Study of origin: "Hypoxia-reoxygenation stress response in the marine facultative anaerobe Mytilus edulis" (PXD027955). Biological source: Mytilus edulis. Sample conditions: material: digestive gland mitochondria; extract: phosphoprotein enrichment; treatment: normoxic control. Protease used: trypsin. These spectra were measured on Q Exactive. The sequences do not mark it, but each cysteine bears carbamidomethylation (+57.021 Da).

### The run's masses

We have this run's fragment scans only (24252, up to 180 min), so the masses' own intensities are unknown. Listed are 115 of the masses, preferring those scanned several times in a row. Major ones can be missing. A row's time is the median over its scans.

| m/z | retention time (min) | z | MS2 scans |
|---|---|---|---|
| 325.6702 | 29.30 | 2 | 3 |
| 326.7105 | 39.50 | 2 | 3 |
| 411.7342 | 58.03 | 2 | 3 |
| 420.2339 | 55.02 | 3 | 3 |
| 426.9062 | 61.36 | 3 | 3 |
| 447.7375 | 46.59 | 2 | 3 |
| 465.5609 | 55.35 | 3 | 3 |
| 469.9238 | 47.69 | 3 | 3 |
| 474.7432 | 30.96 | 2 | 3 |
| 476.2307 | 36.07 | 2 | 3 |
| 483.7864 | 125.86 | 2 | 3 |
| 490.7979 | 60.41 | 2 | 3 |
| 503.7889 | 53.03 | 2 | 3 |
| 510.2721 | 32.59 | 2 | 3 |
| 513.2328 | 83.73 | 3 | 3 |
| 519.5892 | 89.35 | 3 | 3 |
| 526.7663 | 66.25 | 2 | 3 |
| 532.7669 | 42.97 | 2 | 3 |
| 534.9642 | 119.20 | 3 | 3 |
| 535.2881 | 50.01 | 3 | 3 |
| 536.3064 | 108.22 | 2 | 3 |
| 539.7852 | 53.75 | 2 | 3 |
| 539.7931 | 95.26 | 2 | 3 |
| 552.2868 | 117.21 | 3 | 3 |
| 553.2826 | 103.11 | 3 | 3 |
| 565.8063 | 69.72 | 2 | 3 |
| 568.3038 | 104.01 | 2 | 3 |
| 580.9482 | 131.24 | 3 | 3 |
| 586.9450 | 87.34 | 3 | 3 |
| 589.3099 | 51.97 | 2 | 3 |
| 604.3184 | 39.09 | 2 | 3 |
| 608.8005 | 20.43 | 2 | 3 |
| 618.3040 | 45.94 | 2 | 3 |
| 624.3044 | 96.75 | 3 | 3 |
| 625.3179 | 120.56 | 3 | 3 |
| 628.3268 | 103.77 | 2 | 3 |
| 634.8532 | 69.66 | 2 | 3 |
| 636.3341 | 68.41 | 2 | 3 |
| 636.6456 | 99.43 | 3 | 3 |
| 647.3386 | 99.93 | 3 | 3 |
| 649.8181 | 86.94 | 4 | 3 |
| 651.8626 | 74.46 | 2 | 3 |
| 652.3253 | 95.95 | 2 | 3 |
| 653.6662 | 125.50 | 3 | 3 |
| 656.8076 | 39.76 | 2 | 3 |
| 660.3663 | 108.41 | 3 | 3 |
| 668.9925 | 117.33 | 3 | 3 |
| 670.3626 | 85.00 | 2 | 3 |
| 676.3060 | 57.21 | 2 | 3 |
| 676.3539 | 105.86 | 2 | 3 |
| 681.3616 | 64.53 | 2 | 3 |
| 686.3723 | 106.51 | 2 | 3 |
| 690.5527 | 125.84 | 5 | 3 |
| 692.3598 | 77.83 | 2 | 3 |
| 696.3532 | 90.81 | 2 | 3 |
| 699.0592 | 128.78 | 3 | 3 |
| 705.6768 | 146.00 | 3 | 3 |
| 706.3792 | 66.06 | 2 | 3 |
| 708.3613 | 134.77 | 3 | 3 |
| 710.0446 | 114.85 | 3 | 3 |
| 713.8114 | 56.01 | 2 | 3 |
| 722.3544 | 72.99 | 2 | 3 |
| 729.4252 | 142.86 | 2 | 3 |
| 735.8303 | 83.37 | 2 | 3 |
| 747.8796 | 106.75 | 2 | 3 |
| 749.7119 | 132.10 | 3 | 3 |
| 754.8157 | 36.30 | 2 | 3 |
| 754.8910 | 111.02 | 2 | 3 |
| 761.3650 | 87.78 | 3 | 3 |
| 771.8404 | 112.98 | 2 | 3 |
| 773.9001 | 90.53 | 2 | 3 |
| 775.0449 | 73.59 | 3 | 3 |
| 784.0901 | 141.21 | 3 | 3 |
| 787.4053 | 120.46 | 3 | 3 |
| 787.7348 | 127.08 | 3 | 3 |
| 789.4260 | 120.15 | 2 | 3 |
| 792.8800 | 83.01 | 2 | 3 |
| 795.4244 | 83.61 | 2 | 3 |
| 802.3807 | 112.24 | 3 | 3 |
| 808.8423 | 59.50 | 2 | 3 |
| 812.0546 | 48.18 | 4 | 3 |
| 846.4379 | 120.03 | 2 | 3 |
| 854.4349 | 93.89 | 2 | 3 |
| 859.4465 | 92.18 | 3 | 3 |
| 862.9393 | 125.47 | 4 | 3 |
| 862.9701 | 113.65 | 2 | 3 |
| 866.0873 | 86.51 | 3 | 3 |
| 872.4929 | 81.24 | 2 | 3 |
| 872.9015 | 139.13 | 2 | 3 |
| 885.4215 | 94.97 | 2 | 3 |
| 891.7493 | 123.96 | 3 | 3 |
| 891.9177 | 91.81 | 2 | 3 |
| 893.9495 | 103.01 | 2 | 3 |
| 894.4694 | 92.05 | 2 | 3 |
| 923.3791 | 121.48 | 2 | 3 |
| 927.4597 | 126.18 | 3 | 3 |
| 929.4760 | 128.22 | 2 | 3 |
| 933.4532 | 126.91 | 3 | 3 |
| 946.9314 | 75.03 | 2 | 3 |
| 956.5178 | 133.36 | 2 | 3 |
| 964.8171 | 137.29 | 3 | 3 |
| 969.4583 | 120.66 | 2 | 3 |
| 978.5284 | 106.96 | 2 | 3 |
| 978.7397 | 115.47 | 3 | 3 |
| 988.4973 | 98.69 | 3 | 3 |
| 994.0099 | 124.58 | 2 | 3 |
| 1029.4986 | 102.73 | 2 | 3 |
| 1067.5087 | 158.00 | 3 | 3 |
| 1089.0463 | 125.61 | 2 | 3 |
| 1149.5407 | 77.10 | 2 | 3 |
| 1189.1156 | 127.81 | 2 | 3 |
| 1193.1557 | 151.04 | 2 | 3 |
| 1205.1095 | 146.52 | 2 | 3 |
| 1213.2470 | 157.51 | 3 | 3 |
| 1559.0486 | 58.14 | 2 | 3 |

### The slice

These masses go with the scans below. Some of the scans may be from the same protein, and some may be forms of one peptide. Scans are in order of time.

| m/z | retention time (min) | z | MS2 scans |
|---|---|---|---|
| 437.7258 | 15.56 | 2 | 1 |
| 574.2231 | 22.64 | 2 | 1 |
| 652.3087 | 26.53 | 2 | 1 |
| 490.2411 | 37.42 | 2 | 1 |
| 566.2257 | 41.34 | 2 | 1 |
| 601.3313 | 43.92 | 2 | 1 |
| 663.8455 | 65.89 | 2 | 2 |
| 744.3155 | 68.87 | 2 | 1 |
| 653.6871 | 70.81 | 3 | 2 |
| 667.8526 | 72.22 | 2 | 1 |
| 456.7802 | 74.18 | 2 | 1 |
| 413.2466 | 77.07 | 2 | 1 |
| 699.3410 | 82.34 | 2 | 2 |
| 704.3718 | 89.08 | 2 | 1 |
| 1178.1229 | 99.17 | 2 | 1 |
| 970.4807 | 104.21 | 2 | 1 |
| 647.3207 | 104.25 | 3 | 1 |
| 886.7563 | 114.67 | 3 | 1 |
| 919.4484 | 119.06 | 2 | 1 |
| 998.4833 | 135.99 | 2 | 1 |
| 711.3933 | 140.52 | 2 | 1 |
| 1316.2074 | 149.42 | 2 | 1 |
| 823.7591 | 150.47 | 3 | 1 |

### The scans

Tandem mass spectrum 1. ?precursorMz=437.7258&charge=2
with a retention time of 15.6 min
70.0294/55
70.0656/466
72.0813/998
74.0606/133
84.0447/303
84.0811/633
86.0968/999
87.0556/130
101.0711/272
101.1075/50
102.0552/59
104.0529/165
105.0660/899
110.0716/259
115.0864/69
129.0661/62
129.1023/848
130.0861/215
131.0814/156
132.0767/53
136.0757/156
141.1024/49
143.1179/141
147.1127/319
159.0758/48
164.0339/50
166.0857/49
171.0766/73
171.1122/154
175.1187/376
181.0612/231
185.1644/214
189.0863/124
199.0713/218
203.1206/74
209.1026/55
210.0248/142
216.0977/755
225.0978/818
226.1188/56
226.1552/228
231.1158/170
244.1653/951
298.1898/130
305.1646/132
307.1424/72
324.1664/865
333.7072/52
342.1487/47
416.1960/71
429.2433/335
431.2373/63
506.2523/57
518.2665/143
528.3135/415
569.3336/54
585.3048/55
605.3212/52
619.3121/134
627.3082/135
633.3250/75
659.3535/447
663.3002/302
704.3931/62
Candidate: SQMVGQPK
Posterior probability: 0.99
From: SRGAP (MEDL_34433, A0A8S3SLG4)
Peaks accounted for: 70.0656 -> immonium P, 72.0813 -> immonium V, 84.0447 -> immonium Q-NH3, 84.0811 -> immonium K-NH3, 101.0711 -> immonium Q, 101.1075 -> immonium K, 104.0529 -> immonium M, 129.1023 -> y_1-H2O, 130.0861 -> y_1-NH3, 147.1127 -> y_1, 199.0713 -> b_2-NH3, 216.0977 -> b_2, 226.1552 -> y_2-H2O, 244.1653 -> y_2, 416.1960 -> internal QMVG, 429.2433 -> y_4, 528.3135 -> y_5, 659.3535 -> y_6

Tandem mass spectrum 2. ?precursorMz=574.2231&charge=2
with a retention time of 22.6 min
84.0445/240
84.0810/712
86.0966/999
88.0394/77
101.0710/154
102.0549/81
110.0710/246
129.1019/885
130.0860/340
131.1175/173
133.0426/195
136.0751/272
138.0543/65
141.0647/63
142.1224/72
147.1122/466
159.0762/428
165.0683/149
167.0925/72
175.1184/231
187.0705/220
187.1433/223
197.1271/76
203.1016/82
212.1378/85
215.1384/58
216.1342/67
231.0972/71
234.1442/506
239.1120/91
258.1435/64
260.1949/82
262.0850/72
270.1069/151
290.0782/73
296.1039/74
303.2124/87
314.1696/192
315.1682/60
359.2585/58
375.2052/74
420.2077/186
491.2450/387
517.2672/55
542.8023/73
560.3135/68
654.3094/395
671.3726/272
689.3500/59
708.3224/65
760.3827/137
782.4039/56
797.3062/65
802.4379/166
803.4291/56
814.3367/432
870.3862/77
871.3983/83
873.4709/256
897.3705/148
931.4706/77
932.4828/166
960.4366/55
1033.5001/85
Candidate: DAM(ox)CYAGESK
Posterior probability: 0.99
From: Clathrin heavy chain (MEDL_5852, A0A8S3Q3R5)
Peaks accounted for: 84.0445 -> immonium E-H2O, 84.0810 -> immonium K-NH3, 88.0394 -> a_1, 102.0549 -> immonium E, 129.1019 -> y_1-H2O, 130.0860 -> y_1-NH3, 133.0426 -> immonium C(cam), 136.0751 -> immonium Y, 147.1122 -> y_1, 159.0762 -> a_2, 187.0705 -> b_2, 216.1342 -> y_2-H2O, 234.1442 -> y_2, 270.1069 -> b_3-CH4SO, 420.2077 -> y_4, 491.2450 -> y_5, 654.3094 -> y_6, 797.3062 -> y_7-NH3, 814.3367 -> y_7, 897.3705 -> y_8-CH4SO

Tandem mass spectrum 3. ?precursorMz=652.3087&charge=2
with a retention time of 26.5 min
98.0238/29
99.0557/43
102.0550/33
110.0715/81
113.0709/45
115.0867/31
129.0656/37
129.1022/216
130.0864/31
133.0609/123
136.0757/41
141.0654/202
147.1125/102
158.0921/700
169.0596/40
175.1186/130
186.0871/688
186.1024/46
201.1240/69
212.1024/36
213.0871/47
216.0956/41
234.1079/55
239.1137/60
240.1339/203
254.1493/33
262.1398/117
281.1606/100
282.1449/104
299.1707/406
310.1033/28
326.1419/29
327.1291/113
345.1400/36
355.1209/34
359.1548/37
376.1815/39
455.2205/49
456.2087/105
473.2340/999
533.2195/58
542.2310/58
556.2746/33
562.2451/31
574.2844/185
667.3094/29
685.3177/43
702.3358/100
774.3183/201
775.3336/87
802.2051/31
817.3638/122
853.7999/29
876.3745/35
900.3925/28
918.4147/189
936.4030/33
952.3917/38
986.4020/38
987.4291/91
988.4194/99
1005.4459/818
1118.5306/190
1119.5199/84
Candidate: NAISTDQTPNDK
Posterior probability: 0.99
From: Ras-related protein Rab-14 (MEDL_35115, A0A8S3SYA7)
Peaks accounted for: 129.1022 -> y_1-H2O, 130.0864 -> y_1-NH3, 147.1125 -> y_1, 158.0921 -> a_2, 169.0596 -> b_2-NH3, 186.0871 -> b_2, 201.1240 -> internal IS, 212.1024 -> internal PN, 262.1398 -> y_2, 281.1606 -> b_3-H2O, 282.1449 -> b_3-NH3, 299.1707 -> b_3, 327.1291 -> internal PND, 345.1400 -> internal TDQ, 359.1548 -> y_3-NH3, 376.1815 -> y_3, 455.2205 -> y_4-H2O, 456.2087 -> y_4-NH3, 473.2340 -> y_4, 556.2746 -> y_5-H2O, 574.2844 -> y_5, 685.3177 -> y_6-NH3, 702.3358 -> y_6, 817.3638 -> y_7, 918.4147 -> y_8, 987.4291 -> y_9-H2O, 988.4194 -> y_9-NH3, 1005.4459 -> y_9, 1118.5306 -> y_10

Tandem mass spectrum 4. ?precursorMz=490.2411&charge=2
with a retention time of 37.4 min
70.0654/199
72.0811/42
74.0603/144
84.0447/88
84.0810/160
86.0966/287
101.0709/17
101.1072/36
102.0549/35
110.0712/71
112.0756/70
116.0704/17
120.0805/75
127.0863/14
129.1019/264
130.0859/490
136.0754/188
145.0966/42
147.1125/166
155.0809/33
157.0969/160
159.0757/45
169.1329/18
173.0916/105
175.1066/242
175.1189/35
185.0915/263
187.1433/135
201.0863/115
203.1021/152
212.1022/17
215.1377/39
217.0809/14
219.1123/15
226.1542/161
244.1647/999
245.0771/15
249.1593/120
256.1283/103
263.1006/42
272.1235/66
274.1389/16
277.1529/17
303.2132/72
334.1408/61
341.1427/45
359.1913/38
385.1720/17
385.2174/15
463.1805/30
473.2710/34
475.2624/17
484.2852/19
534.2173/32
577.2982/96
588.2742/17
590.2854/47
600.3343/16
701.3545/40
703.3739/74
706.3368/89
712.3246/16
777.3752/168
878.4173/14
Candidate: TTAEAFDPK
Posterior probability: 0.99
From: SQOR (MEDL_41489, A0A8S3T3V0)
Peaks accounted for: 70.0654 -> immonium P, 74.0603 -> a_1, 84.0447 -> immonium E-H2O, 84.0810 -> immonium K-NH3, 101.1072 -> immonium K, 102.0549 -> immonium E, 120.0805 -> immonium F, 129.1019 -> y_1-H2O, 130.0859 -> y_1-NH3, 145.0966 -> internal TA-CO, 147.1125 -> y_1, 155.0809 -> internal TA-H2O, 173.0916 -> internal TA, 175.1066 -> a_2, 185.0915 -> b_2-H2O, 201.0863 -> internal AE, 203.1021 -> b_2, 219.1123 -> internal AF, 226.1542 -> y_2-H2O, 244.1647 -> y_2, 256.1283 -> b_3-H2O, 263.1006 -> internal FD, 272.1235 -> internal AEA, 274.1389 -> b_3, 334.1408 -> internal AFD, 359.1913 -> y_3, 385.1720 -> b_4-H2O, 463.1805 -> internal EAFD, 577.2982 -> y_5, 706.3368 -> y_6, 777.3752 -> y_7, 878.4173 -> y_8

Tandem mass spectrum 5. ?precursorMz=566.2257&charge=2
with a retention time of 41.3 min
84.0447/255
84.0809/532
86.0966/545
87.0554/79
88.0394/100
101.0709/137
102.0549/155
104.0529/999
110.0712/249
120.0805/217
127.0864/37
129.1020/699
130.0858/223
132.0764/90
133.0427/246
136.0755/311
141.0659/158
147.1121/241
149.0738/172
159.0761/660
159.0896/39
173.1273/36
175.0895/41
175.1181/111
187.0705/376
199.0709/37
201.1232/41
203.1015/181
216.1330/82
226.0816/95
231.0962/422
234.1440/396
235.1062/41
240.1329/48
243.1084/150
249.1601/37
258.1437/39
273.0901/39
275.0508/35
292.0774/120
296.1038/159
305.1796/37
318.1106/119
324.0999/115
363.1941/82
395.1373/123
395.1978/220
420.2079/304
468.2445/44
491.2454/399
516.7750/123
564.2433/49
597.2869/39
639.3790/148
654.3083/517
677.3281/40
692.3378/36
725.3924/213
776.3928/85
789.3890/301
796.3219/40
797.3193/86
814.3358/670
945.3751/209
Compared with scan 2, the neutral mass is about 15.99 Da lighter. Recurring here: scan 2's b_2, y_1, y_2, y_4, y_5, y_6 and y_7.
Candidate: DAMCYAGESK
Posterior probability: 0.99
From: Clathrin heavy chain (MEDL_5852, A0A8S3Q3R5)
Peaks accounted for: 84.0447 -> immonium E-H2O, 84.0809 -> immonium K-NH3, 88.0394 -> a_1, 102.0549 -> immonium E, 104.0529 -> immonium M, 129.1020 -> y_1-H2O, 130.0858 -> y_1-NH3, 133.0427 -> immonium C(cam), 136.0755 -> immonium Y, 147.1121 -> y_1, 159.0761 -> a_2, 187.0705 -> b_2, 216.1330 -> y_2-H2O, 234.1440 -> y_2, 235.1062 -> internal YA, 292.0774 -> internal MC, 296.1038 -> internal CY-CO, 318.1106 -> b_3, 324.0999 -> internal CY, 395.1373 -> internal CYA, 420.2079 -> y_4, 491.2454 -> y_5, 654.3083 -> y_6, 796.3219 -> y_7-H2O, 814.3358 -> y_7, 945.3751 -> y_8

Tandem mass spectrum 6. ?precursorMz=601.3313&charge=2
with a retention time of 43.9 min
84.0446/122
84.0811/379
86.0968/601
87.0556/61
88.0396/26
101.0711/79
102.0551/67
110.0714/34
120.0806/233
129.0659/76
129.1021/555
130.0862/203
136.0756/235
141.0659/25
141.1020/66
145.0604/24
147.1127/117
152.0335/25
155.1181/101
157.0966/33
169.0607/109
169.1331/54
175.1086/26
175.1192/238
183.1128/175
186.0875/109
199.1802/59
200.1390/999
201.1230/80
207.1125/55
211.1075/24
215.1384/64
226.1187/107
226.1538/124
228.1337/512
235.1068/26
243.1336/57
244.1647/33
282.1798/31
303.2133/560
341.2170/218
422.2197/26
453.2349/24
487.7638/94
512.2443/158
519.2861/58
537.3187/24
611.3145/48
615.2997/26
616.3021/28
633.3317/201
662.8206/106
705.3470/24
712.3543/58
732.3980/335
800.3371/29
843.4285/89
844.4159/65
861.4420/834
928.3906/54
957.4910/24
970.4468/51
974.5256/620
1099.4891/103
Candidate: NLIEVNTDKR
Posterior probability: 0.99
From: SQOR (MEDL_41489, A0A8S3T3V0)
Peaks accounted for: 84.0446 -> immonium E-H2O, 84.0811 -> immonium K-NH3, 86.0968 -> immonium L/I, 87.0556 -> a_1, 88.0396 -> immonium D, 102.0551 -> immonium E, 175.1192 -> y_1, 200.1390 -> a_2, 211.1075 -> b_2-NH3, 215.1384 -> internal IE-CO, 228.1337 -> b_2, 243.1336 -> internal IE, 303.2133 -> y_2, 341.2170 -> b_3, 422.2197 -> y_7-H2O^2, 453.2349 -> b_4-NH3, 487.7638 -> y_8^2, 519.2861 -> y_4, 616.3021 -> y_5-NH3, 633.3317 -> y_5, 732.3980 -> y_6, 843.4285 -> y_7-H2O, 844.4159 -> y_7-NH3, 861.4420 -> y_7, 957.4910 -> y_8-NH3, 974.5256 -> y_8

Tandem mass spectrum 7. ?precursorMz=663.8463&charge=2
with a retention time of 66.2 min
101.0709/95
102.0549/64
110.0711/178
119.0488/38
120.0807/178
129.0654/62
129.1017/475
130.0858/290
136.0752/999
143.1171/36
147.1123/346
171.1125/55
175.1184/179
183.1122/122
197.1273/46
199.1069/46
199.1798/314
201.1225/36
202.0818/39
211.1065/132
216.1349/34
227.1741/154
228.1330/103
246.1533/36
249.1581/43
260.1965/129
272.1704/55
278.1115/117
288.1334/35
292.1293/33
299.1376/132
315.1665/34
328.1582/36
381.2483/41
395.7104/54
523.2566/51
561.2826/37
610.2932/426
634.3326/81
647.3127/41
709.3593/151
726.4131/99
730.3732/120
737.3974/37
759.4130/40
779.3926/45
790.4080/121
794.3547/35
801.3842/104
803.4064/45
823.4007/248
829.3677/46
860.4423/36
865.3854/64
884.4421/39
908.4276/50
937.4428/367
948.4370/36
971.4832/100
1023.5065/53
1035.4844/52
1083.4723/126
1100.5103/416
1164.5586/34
Candidate: LLYNNVSNYAR
Posterior probability: 0.99
From: Clathrin heavy chain (MEDL_5852, A0A8S3Q3R5)
Peaks accounted for: 136.0752 -> immonium Y, 175.1184 -> y_1, 199.1798 -> a_2, 202.0818 -> internal SN, 227.1741 -> b_2, 246.1533 -> y_2, 278.1115 -> internal YN, 328.1582 -> internal NNV, 523.2566 -> y_4, 610.2932 -> y_5, 709.3593 -> y_6, 823.4007 -> y_7, 937.4428 -> y_8, 1083.4723 -> y_9-NH3, 1100.5103 -> y_9

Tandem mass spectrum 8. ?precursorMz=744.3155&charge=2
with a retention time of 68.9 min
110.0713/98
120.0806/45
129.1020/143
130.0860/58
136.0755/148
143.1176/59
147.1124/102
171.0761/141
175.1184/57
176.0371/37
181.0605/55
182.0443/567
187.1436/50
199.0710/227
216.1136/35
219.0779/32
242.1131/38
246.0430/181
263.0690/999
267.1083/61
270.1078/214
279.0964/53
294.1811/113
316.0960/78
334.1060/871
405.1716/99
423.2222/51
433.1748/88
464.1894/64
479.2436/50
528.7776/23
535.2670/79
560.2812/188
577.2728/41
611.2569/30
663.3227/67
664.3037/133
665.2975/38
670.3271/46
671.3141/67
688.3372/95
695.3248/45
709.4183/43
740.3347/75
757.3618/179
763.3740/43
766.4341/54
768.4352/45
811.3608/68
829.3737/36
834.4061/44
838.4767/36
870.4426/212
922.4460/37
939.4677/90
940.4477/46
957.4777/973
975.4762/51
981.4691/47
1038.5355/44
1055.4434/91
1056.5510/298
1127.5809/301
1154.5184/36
Candidate: none found

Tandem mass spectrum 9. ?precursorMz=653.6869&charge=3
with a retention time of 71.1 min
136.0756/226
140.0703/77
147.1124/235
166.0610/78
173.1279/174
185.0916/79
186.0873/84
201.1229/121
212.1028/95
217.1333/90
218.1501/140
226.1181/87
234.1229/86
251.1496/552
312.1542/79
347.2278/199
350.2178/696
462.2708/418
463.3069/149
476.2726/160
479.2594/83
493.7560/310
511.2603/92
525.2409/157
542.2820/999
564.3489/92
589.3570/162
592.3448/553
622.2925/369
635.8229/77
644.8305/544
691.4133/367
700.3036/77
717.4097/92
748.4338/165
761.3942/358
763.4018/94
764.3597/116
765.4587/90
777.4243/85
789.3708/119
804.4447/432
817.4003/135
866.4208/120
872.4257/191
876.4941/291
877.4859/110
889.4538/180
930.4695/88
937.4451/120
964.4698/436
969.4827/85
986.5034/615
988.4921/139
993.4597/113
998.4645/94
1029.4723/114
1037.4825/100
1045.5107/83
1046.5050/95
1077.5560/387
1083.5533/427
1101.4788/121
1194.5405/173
Candidate: LHVIEVGQPPQGNQPFAK
Posterior probability: 0.99
From: Clathrin heavy chain (MEDL_5852, A0A8S3Q3R5)
Peaks accounted for: 147.1124 -> y_1, 186.0873 -> internal GQ, 201.1229 -> y_2-NH3, 218.1501 -> y_2, 226.1181 -> internal QP, 251.1496 -> b_2, 350.2178 -> b_3, 462.2708 -> y_4, 463.3069 -> b_4, 479.2594 -> internal HVIE, 493.7560 -> y_9^2, 525.2409 -> internal PQGNQ, 542.2820 -> y_10^2, 564.3489 -> a_5, 592.3448 -> b_5, 622.2925 -> internal PPQGNQ, 691.4133 -> b_6, 748.4338 -> b_7, 761.3942 -> y_7, 872.4257 -> y_8-NH3, 876.4941 -> b_8, 889.4538 -> y_8, 969.4827 -> y_9-NH3, 986.5034 -> y_9, 1083.5533 -> y_10

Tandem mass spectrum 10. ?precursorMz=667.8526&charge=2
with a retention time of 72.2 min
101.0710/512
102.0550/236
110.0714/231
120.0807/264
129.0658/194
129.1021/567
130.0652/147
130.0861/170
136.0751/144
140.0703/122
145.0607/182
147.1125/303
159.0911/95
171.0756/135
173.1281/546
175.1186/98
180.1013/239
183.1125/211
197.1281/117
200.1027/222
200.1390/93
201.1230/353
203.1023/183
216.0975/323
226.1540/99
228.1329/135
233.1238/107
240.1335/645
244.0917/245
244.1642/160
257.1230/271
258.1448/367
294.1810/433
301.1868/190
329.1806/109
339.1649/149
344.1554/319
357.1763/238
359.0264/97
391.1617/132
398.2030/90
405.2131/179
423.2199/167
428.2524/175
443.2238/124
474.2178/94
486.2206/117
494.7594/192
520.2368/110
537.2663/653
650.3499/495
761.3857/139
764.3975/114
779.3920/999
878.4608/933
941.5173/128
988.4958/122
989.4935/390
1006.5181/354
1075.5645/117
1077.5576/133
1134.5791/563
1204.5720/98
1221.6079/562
Candidate: ISGAQVEINEFK
Posterior probability: 0.99
From: SRGAP (MEDL_34433, A0A8S3SLG4)
Peaks accounted for: 101.0710 -> immonium Q, 102.0550 -> immonium E, 120.0807 -> immonium F, 129.0658 -> internal GA, 129.1021 -> y_1-H2O, 130.0861 -> y_1-NH3, 145.0607 -> internal SG, 147.1125 -> y_1, 173.1281 -> a_2, 183.1125 -> b_2-H2O, 200.1027 -> internal AQ, 200.1390 -> internal QV-CO, 201.1230 -> b_2, 216.0975 -> internal SGA, 228.1329 -> internal QV, 240.1335 -> b_3-H2O, 244.0917 -> internal NE, 257.1230 -> internal GAQ, 258.1448 -> b_3, 294.1810 -> y_2, 301.1868 -> a_4, 329.1806 -> b_4, 339.1649 -> internal QVE-H2O, 344.1554 -> internal SGAQ, 357.1763 -> internal QVE, 391.1617 -> internal NEF, 405.2131 -> y_3-H2O, 423.2199 -> y_3, 486.2206 -> internal EINE, 494.7594 -> y_8-H2O^2, 520.2368 -> y_4-NH3, 537.2663 -> y_4, 650.3499 -> y_5, 761.3857 -> y_6-H2O, 779.3920 -> y_6, 878.4608 -> y_7, 989.4935 -> y_8-NH3, 1006.5181 -> y_8, 1077.5576 -> y_9, 1134.5791 -> y_10, 1204.5720 -> y_11-NH3, 1221.6079 -> y_11

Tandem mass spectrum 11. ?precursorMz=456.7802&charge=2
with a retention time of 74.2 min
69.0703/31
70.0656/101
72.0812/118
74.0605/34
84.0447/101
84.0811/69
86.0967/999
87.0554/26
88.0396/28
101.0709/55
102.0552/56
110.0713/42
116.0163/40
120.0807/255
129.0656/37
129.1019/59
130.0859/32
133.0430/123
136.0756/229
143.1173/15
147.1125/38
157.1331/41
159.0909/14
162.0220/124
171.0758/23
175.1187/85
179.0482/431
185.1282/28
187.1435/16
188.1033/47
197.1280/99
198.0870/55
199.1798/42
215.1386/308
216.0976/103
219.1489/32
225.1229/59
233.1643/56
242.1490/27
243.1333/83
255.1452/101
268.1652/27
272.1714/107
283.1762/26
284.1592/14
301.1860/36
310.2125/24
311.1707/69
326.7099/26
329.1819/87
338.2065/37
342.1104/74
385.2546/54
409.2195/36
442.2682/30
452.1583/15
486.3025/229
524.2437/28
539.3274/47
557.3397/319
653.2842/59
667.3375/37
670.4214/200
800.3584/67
Candidate: ELLATLPR
Posterior probability: 0.99
From: SRGAP (MEDL_34433, A0A8S3SLG4)
Peaks accounted for: 70.0656 -> immonium P, 74.0605 -> immonium T, 84.0447 -> immonium E-H2O, 86.0967 -> immonium L/I, 102.0552 -> a_1, 157.1331 -> internal LA-CO, 175.1187 -> y_1, 185.1282 -> internal LA, 215.1386 -> a_2, 225.1229 -> b_2-H2O, 243.1333 -> b_2, 255.1452 -> y_2-NH3, 272.1714 -> y_2, 326.7099 -> y_6-H2O^2, 338.2065 -> b_3-H2O, 385.2546 -> y_3, 486.3025 -> y_4, 539.3274 -> y_5-H2O, 557.3397 -> y_5, 670.4214 -> y_6

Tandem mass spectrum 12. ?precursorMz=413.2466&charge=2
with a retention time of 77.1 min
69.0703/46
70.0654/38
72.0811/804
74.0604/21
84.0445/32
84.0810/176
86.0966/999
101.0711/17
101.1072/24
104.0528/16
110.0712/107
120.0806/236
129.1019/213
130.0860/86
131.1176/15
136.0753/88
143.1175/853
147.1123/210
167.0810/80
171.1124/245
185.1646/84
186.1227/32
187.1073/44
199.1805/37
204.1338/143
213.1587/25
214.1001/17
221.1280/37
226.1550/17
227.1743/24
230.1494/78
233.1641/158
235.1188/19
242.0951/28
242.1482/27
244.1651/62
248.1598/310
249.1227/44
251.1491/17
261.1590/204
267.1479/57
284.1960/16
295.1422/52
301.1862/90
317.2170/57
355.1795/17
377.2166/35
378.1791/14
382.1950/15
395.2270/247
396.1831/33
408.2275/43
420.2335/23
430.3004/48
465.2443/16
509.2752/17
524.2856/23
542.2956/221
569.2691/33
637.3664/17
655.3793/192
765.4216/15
Candidate: AVIFFTK
Posterior probability: 0.99
From: Clathrin heavy chain (MEDL_5852, A0A8S3Q3R5)
Peaks accounted for: 72.0811 -> immonium V, 74.0604 -> immonium T, 84.0810 -> immonium K-NH3, 86.0966 -> immonium L/I, 101.1072 -> immonium K, 120.0806 -> immonium F, 129.1019 -> y_1-H2O, 130.0860 -> y_1-NH3, 143.1175 -> a_2, 147.1123 -> y_1, 171.1124 -> b_2, 185.1646 -> internal VI-CO, 213.1587 -> internal VI, 221.1280 -> internal FT-CO, 230.1494 -> y_2-H2O, 233.1641 -> internal IF-CO, 248.1598 -> y_2, 249.1227 -> internal FT, 261.1590 -> internal IF, 267.1479 -> internal FF-CO, 284.1960 -> b_3, 295.1422 -> internal FF, 377.2166 -> y_3-H2O, 395.2270 -> y_3, 408.2275 -> internal IFF, 509.2752 -> internal IFFT, 524.2856 -> y_4-H2O, 542.2956 -> y_4, 637.3664 -> y_5-H2O, 655.3793 -> y_5

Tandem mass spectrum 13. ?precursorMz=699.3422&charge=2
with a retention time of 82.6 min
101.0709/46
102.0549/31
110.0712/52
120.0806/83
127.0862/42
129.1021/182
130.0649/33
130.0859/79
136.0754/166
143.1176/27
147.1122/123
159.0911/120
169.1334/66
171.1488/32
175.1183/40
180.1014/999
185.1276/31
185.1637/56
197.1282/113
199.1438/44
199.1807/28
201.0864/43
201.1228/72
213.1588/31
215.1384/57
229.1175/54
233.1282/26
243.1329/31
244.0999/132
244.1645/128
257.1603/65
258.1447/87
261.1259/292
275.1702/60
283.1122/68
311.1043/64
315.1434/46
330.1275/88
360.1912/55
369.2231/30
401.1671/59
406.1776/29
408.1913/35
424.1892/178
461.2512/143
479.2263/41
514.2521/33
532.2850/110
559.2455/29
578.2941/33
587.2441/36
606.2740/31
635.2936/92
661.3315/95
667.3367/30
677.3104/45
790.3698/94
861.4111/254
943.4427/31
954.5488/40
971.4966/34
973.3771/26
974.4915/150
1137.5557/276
Candidate: IM(ox)YLAEEAWQK
Posterior probability: 0.99
From: SQOR (MEDL_41489, A0A8S3T3V0)
Peaks accounted for: 101.0709 -> immonium Q, 102.0549 -> immonium E, 129.1021 -> y_1-H2O, 130.0859 -> y_1-NH3, 136.0754 -> immonium Y, 147.1122 -> y_1, 159.0911 -> immonium W, 197.1282 -> b_2-CH4SO, 233.1282 -> a_2, 257.1603 -> y_2-H2O, 258.1447 -> y_2-NH3, 261.1259 -> b_2, 275.1702 -> y_2, 330.1275 -> internal AEE, 360.1912 -> b_3-CH4SO, 401.1671 -> internal AEEA, 406.1776 -> b_3-H2O, 424.1892 -> b_3, 461.2512 -> y_3, 532.2850 -> y_4, 661.3315 -> y_5, 667.3367 -> precursor-CH4SO^2, 790.3698 -> y_6, 861.4111 -> y_7, 974.4915 -> y_8, 1137.5557 -> y_9

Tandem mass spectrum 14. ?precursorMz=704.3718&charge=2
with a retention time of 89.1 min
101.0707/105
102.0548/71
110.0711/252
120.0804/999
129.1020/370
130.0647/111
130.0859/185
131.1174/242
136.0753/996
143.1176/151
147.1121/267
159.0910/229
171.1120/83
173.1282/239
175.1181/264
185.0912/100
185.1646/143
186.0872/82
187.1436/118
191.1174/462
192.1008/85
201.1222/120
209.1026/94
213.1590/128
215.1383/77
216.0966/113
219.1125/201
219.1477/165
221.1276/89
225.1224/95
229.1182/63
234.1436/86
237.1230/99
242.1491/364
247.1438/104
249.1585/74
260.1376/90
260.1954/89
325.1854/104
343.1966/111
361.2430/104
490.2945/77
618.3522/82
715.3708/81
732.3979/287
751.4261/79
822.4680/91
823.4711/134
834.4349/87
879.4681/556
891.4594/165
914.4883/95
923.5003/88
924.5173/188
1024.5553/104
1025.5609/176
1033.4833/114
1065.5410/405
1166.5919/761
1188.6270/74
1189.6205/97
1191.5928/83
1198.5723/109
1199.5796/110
Candidate: LQTWFNQTTLR
Posterior probability: 0.99
From: RAPGEF2 (MEDL_36298, A0A8S3SMP0)
Peaks accounted for: 101.0707 -> immonium Q, 120.0804 -> immonium F, 159.0910 -> immonium W, 175.1181 -> y_1, 225.1224 -> b_2-NH3, 242.1491 -> b_2, 325.1854 -> b_3-H2O, 343.1966 -> b_3, 490.2945 -> y_4, 618.3522 -> y_5, 715.3708 -> y_6-NH3, 732.3979 -> y_6, 879.4681 -> y_7, 1065.5410 -> y_8, 1166.5919 -> y_9

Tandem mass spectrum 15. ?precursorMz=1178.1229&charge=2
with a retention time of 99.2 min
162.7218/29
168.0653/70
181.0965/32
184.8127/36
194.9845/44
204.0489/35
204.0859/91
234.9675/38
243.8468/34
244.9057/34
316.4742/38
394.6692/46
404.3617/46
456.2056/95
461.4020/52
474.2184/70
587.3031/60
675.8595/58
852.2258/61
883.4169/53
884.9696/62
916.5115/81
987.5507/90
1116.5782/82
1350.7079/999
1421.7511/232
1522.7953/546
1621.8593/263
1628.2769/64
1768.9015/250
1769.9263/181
Candidate: ISGDTIFVTAPHEATSGIIGVNR
Posterior probability: 0.90
From: Clathrin heavy chain (MEDL_5852, A0A8S3Q3R5)
Peaks accounted for: 456.2056 -> b_5-H2O, 474.2184 -> b_5, 587.3031 -> b_6, 675.8595 -> y_13^2, 884.9696 -> y_17^2, 916.5115 -> y_9, 987.5507 -> y_10, 1350.7079 -> y_13, 1421.7511 -> y_14, 1522.7953 -> y_15, 1621.8593 -> y_16

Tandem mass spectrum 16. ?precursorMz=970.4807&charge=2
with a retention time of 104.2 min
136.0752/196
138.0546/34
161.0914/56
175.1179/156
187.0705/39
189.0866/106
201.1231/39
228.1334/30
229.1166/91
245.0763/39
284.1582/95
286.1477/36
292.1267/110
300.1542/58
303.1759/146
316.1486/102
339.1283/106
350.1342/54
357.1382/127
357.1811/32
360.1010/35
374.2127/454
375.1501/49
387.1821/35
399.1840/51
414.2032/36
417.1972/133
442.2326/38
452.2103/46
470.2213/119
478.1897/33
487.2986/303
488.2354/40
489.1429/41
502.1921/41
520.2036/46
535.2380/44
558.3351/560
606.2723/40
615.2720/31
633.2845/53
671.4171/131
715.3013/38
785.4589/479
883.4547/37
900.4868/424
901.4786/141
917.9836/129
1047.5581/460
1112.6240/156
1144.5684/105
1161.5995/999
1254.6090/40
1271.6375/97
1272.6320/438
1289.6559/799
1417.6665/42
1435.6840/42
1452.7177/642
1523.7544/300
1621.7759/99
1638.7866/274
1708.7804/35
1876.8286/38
Candidate: TSIDAYQNFDNIALAQR
Posterior probability: 0.99
From: Clathrin heavy chain (MEDL_5852, A0A8S3Q3R5)
Peaks accounted for: 136.0752 -> immonium Y, 161.0914 -> a_2, 175.1179 -> y_1, 187.0705 -> internal DA, 189.0866 -> b_2, 201.1231 -> internal SI, 228.1334 -> internal NI, 229.1166 -> internal ID, 284.1582 -> b_3-H2O, 286.1477 -> y_2-NH3, 292.1267 -> internal YQ, 300.1542 -> internal IDA, 303.1759 -> y_2, 316.1486 -> internal SID, 350.1342 -> internal DAY, 374.2127 -> y_3, 399.1840 -> b_4-H2O, 417.1972 -> b_4, 442.2326 -> y_8-NH3^2, 470.2213 -> b_5-H2O, 478.1897 -> internal DAYQ, 487.2986 -> y_4, 488.2354 -> b_5, 558.3351 -> y_5, 633.2845 -> b_6-H2O, 671.4171 -> y_6, 785.4589 -> y_7, 883.4547 -> y_8-NH3, 900.4868 -> y_8, 1047.5581 -> y_9, 1144.5684 -> y_10-NH3, 1161.5995 -> y_10, 1271.6375 -> y_11-H2O, 1272.6320 -> y_11-NH3, 1289.6559 -> y_11, 1435.6840 -> y_12-NH3, 1452.7177 -> y_12, 1523.7544 -> y_13, 1638.7866 -> y_14

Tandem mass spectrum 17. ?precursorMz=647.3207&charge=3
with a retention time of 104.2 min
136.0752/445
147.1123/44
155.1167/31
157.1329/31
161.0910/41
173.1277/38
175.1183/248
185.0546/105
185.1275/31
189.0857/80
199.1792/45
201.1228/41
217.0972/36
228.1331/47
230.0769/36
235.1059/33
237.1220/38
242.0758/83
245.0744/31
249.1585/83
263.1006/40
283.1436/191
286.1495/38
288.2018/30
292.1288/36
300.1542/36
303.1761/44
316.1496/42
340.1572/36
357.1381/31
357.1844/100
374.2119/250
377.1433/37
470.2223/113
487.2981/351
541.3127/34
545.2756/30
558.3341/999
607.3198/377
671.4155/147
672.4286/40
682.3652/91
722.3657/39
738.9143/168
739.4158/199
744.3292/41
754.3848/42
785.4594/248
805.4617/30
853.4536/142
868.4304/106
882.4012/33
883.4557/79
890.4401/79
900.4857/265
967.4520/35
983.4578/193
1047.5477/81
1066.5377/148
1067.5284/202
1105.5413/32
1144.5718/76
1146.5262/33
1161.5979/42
The same neutral mass as scan 16, in a different charge state and at about the same time. Shared peaks include that scan's y_3, y_4, y_5, y_6, y_7, y_8, y_9 and y_10.
Candidate: TSIDAYQNFDNIALAQR
Posterior probability: 0.99
From: Clathrin heavy chain (MEDL_5852, A0A8S3Q3R5)
Peaks accounted for: 136.0752 -> immonium Y, 157.1329 -> internal IA-CO, 161.0910 -> a_2, 173.1277 -> internal SI-CO, 175.1183 -> y_1, 185.1275 -> internal IA, 189.0857 -> b_2, 201.1228 -> internal SI, 228.1331 -> internal NI, 230.0769 -> internal DN, 235.1059 -> internal AY, 263.1006 -> internal FD, 286.1495 -> y_2-NH3, 292.1288 -> internal YQ, 300.1542 -> internal IDA, 303.1761 -> y_2, 316.1496 -> internal SID, 357.1844 -> y_3-NH3, 374.2119 -> y_3, 377.1433 -> internal NFD, 470.2223 -> b_5-H2O, 487.2981 -> y_4, 541.3127 -> y_5-NH3, 558.3341 -> y_5, 671.4155 -> y_6, 785.4594 -> y_7, 883.4557 -> y_8-NH3, 900.4857 -> y_8, 1047.5477 -> y_9, 1144.5718 -> y_10-NH3, 1161.5979 -> y_10
Looks chimeric with: FYDNFPFSTR, charge 2, m/z 647.30; its peaks: 607.3198 -> y_5, 754.3848 -> y_6, 868.4304 -> y_7, 983.4578 -> y_8

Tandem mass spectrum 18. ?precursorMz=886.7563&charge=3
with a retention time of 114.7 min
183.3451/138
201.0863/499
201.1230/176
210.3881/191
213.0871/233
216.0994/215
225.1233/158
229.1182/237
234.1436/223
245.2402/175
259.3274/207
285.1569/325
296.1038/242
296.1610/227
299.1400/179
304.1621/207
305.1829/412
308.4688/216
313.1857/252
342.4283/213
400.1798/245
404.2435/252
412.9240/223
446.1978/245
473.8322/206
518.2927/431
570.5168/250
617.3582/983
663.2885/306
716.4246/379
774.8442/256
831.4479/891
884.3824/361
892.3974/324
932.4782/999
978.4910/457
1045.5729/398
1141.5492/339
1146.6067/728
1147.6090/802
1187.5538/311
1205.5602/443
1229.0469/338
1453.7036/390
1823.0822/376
Candidate: EAIDSFIKADDPTNYM(ox)DVVNVASK
Posterior probability: 0.99
From: Clathrin heavy chain (MEDL_5852, A0A8S3Q3R5)
Peaks accounted for: 201.0863 -> b_2, 201.1230 -> internal ID-CO, 213.0871 -> internal DP, 229.1182 -> internal ID, 234.1436 -> y_2, 296.1610 -> b_3-H2O, 305.1829 -> y_3, 313.1857 -> internal VVN, 404.2435 -> y_4, 518.2927 -> y_5, 617.3582 -> y_6, 663.2885 -> b_6, 716.4246 -> y_7, 831.4479 -> y_8, 978.4910 -> y_9, 1141.5492 -> y_10, 1187.5538 -> b_11-H2O, 1205.5602 -> b_11, 1453.7036 -> y_13

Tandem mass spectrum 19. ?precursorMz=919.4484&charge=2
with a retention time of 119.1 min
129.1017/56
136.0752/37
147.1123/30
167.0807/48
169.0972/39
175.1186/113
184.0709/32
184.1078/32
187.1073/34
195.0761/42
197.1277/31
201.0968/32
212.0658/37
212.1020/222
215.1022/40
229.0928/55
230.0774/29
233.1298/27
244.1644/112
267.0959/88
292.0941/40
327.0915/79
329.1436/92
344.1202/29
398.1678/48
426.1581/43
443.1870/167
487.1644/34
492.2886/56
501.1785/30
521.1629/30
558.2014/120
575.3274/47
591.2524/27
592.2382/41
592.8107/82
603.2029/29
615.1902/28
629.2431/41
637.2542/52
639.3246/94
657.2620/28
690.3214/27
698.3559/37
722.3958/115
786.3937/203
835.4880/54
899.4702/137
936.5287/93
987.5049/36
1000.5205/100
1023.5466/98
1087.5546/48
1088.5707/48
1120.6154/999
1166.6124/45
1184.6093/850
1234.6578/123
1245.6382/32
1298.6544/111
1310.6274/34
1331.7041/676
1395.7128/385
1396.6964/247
Candidate: VDNNPNPSTLFM(ox)FAVR
Posterior probability: 0.99
From: Clathrin heavy chain (MEDL_5852, A0A8S3Q3R5)
Peaks accounted for: 175.1186 -> y_1, 187.1073 -> a_2, 215.1022 -> b_2, 329.1436 -> b_3, 344.1202 -> internal DNN, 426.1581 -> b_4-NH3, 443.1870 -> b_4, 492.2886 -> y_4, 575.3274 -> y_5-CH4SO, 592.8107 -> y_10^2, 637.2542 -> b_6-NH3, 639.3246 -> y_5, 698.3559 -> y_12^2, 722.3958 -> y_6-CH4SO, 786.3937 -> y_6, 899.4702 -> y_7, 936.5287 -> y_8-CH4SO, 1000.5205 -> y_8, 1087.5546 -> y_9, 1120.6154 -> y_10-CH4SO, 1166.6124 -> y_10-H2O, 1184.6093 -> y_10, 1234.6578 -> y_11-CH4SO, 1298.6544 -> y_11, 1331.7041 -> y_12-CH4SO, 1395.7128 -> y_12

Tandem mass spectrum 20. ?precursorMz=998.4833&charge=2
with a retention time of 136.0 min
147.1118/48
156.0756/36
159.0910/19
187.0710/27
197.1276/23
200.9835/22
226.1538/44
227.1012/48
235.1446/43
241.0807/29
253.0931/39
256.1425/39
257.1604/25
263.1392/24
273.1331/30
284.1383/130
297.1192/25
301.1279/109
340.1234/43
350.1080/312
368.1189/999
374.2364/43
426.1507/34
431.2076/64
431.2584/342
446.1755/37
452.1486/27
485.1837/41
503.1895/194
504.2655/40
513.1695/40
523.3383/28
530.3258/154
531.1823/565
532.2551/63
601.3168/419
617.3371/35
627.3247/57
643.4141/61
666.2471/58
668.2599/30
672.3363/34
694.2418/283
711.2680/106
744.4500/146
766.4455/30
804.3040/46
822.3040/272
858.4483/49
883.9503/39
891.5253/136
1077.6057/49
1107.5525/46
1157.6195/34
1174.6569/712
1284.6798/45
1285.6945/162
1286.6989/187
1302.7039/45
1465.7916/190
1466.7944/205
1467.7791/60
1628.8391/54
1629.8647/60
Candidate: DDHYYQPWFTLVGGGIK
Posterior probability: 0.99
From: SQOR (MEDL_41489, A0A8S3T3V0)
Peaks accounted for: 147.1118 -> y_1, 159.0910 -> immonium W, 253.0931 -> internal DH, 256.1425 -> internal PW-CO, 273.1331 -> internal HY-CO, 284.1383 -> internal PW, 301.1279 -> internal HY, 340.1234 -> a_3, 350.1080 -> b_3-H2O, 368.1189 -> b_3, 374.2364 -> y_4, 431.2076 -> internal PWF, 431.2584 -> y_5, 503.1895 -> a_4, 513.1695 -> b_4-H2O, 530.3258 -> y_6, 531.1823 -> b_4, 532.2551 -> internal PWFT, 643.4141 -> y_7, 666.2471 -> a_5, 694.2418 -> b_5, 744.4500 -> y_8, 822.3040 -> b_6, 891.5253 -> y_9, 1077.6057 -> y_10, 1157.6195 -> y_11-NH3, 1174.6569 -> y_11, 1285.6945 -> y_12-NH3, 1286.6989 -> y_12-NH3 13C, 1302.7039 -> y_12, 1465.7916 -> y_13, 1466.7944 -> y_13 13C, 1628.8391 -> y_14

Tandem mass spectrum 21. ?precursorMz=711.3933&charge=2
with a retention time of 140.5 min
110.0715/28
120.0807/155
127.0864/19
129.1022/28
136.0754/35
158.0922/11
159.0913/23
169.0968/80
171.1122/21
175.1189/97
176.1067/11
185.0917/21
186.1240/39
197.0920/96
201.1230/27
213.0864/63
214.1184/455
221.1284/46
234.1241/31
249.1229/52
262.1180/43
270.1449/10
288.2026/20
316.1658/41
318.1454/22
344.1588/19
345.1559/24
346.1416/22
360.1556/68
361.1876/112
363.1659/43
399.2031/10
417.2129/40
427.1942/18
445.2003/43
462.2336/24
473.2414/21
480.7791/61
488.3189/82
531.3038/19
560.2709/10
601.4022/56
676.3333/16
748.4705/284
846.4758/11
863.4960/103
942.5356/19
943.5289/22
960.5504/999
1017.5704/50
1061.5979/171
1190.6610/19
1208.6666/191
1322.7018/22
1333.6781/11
Candidate: VNFTPDFISLLR
Posterior probability: 0.99
From: Clathrin heavy chain (MEDL_5852, A0A8S3Q3R5)
Peaks accounted for: 120.0807 -> immonium F, 158.0922 -> y_1-NH3, 175.1189 -> y_1, 185.0917 -> internal PD-CO, 186.1240 -> a_2, 197.0920 -> b_2-NH3, 201.1230 -> internal IS, 213.0864 -> internal PD, 214.1184 -> b_2, 221.1284 -> internal FT-CO, 234.1241 -> internal NF-CO, 249.1229 -> internal FT, 262.1180 -> internal NF, 288.2026 -> y_2, 344.1588 -> b_3-NH3, 345.1559 -> internal NFT-H2O, 360.1556 -> internal PDF, 361.1876 -> b_3, 363.1659 -> internal NFT, 462.2336 -> b_4, 473.2414 -> internal PDFI, 480.7791 -> y_8^2, 488.3189 -> y_4, 531.3038 -> y_9^2, 560.2709 -> internal PDFIS, 601.4022 -> y_5, 748.4705 -> y_6, 846.4758 -> y_7-NH3, 863.4960 -> y_7, 942.5356 -> y_8-H2O, 943.5289 -> y_8-NH3, 960.5504 -> y_8, 1061.5979 -> y_9, 1190.6610 -> y_10-H2O, 1208.6666 -> y_10, 1322.7018 -> y_11

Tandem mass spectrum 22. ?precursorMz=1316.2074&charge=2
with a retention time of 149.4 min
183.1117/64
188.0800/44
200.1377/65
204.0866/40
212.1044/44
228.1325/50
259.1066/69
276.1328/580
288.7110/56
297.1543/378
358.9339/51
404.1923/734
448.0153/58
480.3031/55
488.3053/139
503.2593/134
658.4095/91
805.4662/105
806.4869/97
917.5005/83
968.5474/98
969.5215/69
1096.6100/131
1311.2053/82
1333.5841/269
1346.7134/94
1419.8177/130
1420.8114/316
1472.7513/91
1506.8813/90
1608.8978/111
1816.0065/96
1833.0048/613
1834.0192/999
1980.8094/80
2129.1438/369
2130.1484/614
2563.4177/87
Candidate: FQQVPAQPGATSPLLQYFGILLDK
Posterior probability: 0.90
From: Clathrin heavy chain (MEDL_5852, A0A8S3Q3R5)
Peaks accounted for: 200.1377 -> internal QV-CO, 228.1325 -> internal QV, 259.1066 -> b_2-NH3, 276.1328 -> b_2, 297.1543 -> internal PAQ, 404.1923 -> b_3, 488.3053 -> y_4, 503.2593 -> b_4, 658.4095 -> y_6, 805.4662 -> y_7, 968.5474 -> y_8, 1096.6100 -> y_9, 1419.8177 -> y_12, 1816.0065 -> y_17-NH3, 1833.0048 -> y_17, 1834.0192 -> y_17 13C, 2129.1438 -> y_20, 2130.1484 -> y_20 13C

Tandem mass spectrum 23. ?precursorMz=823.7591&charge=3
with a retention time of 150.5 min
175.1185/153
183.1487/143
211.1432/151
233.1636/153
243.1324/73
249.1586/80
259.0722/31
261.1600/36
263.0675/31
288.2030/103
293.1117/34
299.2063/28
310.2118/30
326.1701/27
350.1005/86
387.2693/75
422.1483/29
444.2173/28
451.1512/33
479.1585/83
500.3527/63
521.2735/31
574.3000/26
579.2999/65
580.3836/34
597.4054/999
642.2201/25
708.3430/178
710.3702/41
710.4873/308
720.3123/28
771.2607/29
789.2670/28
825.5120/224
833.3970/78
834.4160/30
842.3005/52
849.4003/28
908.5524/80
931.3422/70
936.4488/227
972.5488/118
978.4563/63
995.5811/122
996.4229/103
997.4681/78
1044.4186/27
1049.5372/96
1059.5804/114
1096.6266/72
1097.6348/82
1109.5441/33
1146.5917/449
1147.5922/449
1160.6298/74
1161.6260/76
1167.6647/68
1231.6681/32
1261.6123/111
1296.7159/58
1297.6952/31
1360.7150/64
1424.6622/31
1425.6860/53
Candidate: LFGGSLEEYIEATSM(ox)DIPLVIR
Posterior probability: 0.99
From: SRGAP (MEDL_34433, A0A8S3SLG4)
Peaks accounted for: 175.1185 -> y_1, 183.1487 -> internal IP-CO, 211.1432 -> internal IP, 233.1636 -> a_2, 243.1324 -> internal LE, 261.1600 -> b_2, 263.0675 -> internal M(ox)D, 288.2030 -> y_2, 293.1117 -> internal EY, 299.2063 -> y_5^2, 310.2118 -> internal PLV, 326.1701 -> internal DIP, 350.1005 -> internal SM(ox)D, 387.2693 -> y_3, 444.2173 -> b_5-H2O, 500.3527 -> y_4, 580.3836 -> y_5-NH3, 597.4054 -> y_5, 710.4873 -> y_6, 825.5120 -> y_7, 833.3970 -> b_8, 908.5524 -> y_8-CH4SO, 972.5488 -> y_8, 978.4563 -> b_9-H2O, 995.5811 -> y_9-CH4SO, 1059.5804 -> y_9, 1096.6266 -> y_10-CH4SO, 1097.6348 -> y_10-CH4SO 13C, 1109.5441 -> b_10, 1160.6298 -> y_10, 1161.6260 -> y_10 13C, 1167.6647 -> y_11-CH4SO, 1231.6681 -> y_11, 1296.7159 -> y_12-CH4SO, 1360.7150 -> y_12

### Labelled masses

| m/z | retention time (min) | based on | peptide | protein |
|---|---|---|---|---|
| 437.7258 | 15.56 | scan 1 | SQMVGQPK | SRGAP (A0A8S3SLG4) |
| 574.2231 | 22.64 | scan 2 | DAM(ox)CYAGESK | Clathrin heavy chain (A0A8S3Q3R5) |
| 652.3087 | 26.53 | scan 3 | NAISTDQTPNDK | Ras-related protein Rab-14 (A0A8S3SYA7) |
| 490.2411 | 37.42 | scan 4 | TTAEAFDPK | SQOR (A0A8S3T3V0) |
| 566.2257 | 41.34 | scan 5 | DAMCYAGESK | Clathrin heavy chain (A0A8S3Q3R5) |
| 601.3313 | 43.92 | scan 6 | NLIEVNTDKR | SQOR (A0A8S3T3V0) |
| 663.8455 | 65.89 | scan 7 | LLYNNVSNYAR | Clathrin heavy chain (A0A8S3Q3R5) |
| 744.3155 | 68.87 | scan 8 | no label | - |
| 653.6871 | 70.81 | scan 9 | LHVIEVGQPPQGNQPFAK | Clathrin heavy chain (A0A8S3Q3R5) |
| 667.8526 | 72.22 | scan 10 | ISGAQVEINEFK | SRGAP (A0A8S3SLG4) |
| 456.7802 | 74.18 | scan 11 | ELLATLPR | SRGAP (A0A8S3SLG4) |
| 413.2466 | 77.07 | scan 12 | AVIFFTK | Clathrin heavy chain (A0A8S3Q3R5) |
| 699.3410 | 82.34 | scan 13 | IM(ox)YLAEEAWQK | SQOR (A0A8S3T3V0) |
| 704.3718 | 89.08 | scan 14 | LQTWFNQTTLR | RAPGEF2 (A0A8S3SMP0) |
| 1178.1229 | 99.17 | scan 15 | ISGDTIFVTAPHEATSGIIGVNR | Clathrin heavy chain (A0A8S3Q3R5) |
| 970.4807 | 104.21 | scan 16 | TSIDAYQNFDNIALAQR | Clathrin heavy chain (A0A8S3Q3R5) |
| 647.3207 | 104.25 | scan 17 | TSIDAYQNFDNIALAQR | Clathrin heavy chain (A0A8S3Q3R5) |
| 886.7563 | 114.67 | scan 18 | EAIDSFIKADDPTNYM(ox)DVVNVASK | Clathrin heavy chain (A0A8S3Q3R5) |
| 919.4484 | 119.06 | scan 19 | VDNNPNPSTLFM(ox)FAVR | Clathrin heavy chain (A0A8S3Q3R5) |
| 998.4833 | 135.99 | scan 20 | DDHYYQPWFTLVGGGIK | SQOR (A0A8S3T3V0) |
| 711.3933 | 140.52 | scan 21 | VNFTPDFISLLR | Clathrin heavy chain (A0A8S3Q3R5) |
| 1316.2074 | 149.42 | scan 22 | FQQVPAQPGATSPLLQYFGILLDK | Clathrin heavy chain (A0A8S3Q3R5) |
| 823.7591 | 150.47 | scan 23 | LFGGSLEEYIEATSM(ox)DIPLVIR | SRGAP (A0A8S3SLG4) |

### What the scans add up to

- Scans 1, 10, 11 and 23: 4 peptides of SRGAP (MEDL_34433, A0A8S3SLG4). These scans cover residues 80-109, 128-139 and 201-208 of its 744 residues.
- Scans 2, 5, 7, 9, 12, 15, 16, 17, 18, 19, 21 and 22: 10 peptides of Clathrin heavy chain (MEDL_5852, A0A8S3Q3R5). These scans cover residues 212-227, 234-251, 304-326, 407-430, 514-525, 1154-1177, 1247-1257, 1466-1472, 1513-1529 and 1567-1576 of its 1706 residues.
- Scans 4, 6, 13 and 20: 4 peptides of SQOR (MEDL_41489, A0A8S3T3V0). These scans cover residues 64-80, 102-110, 195-205 and 265-274 of its 435 residues.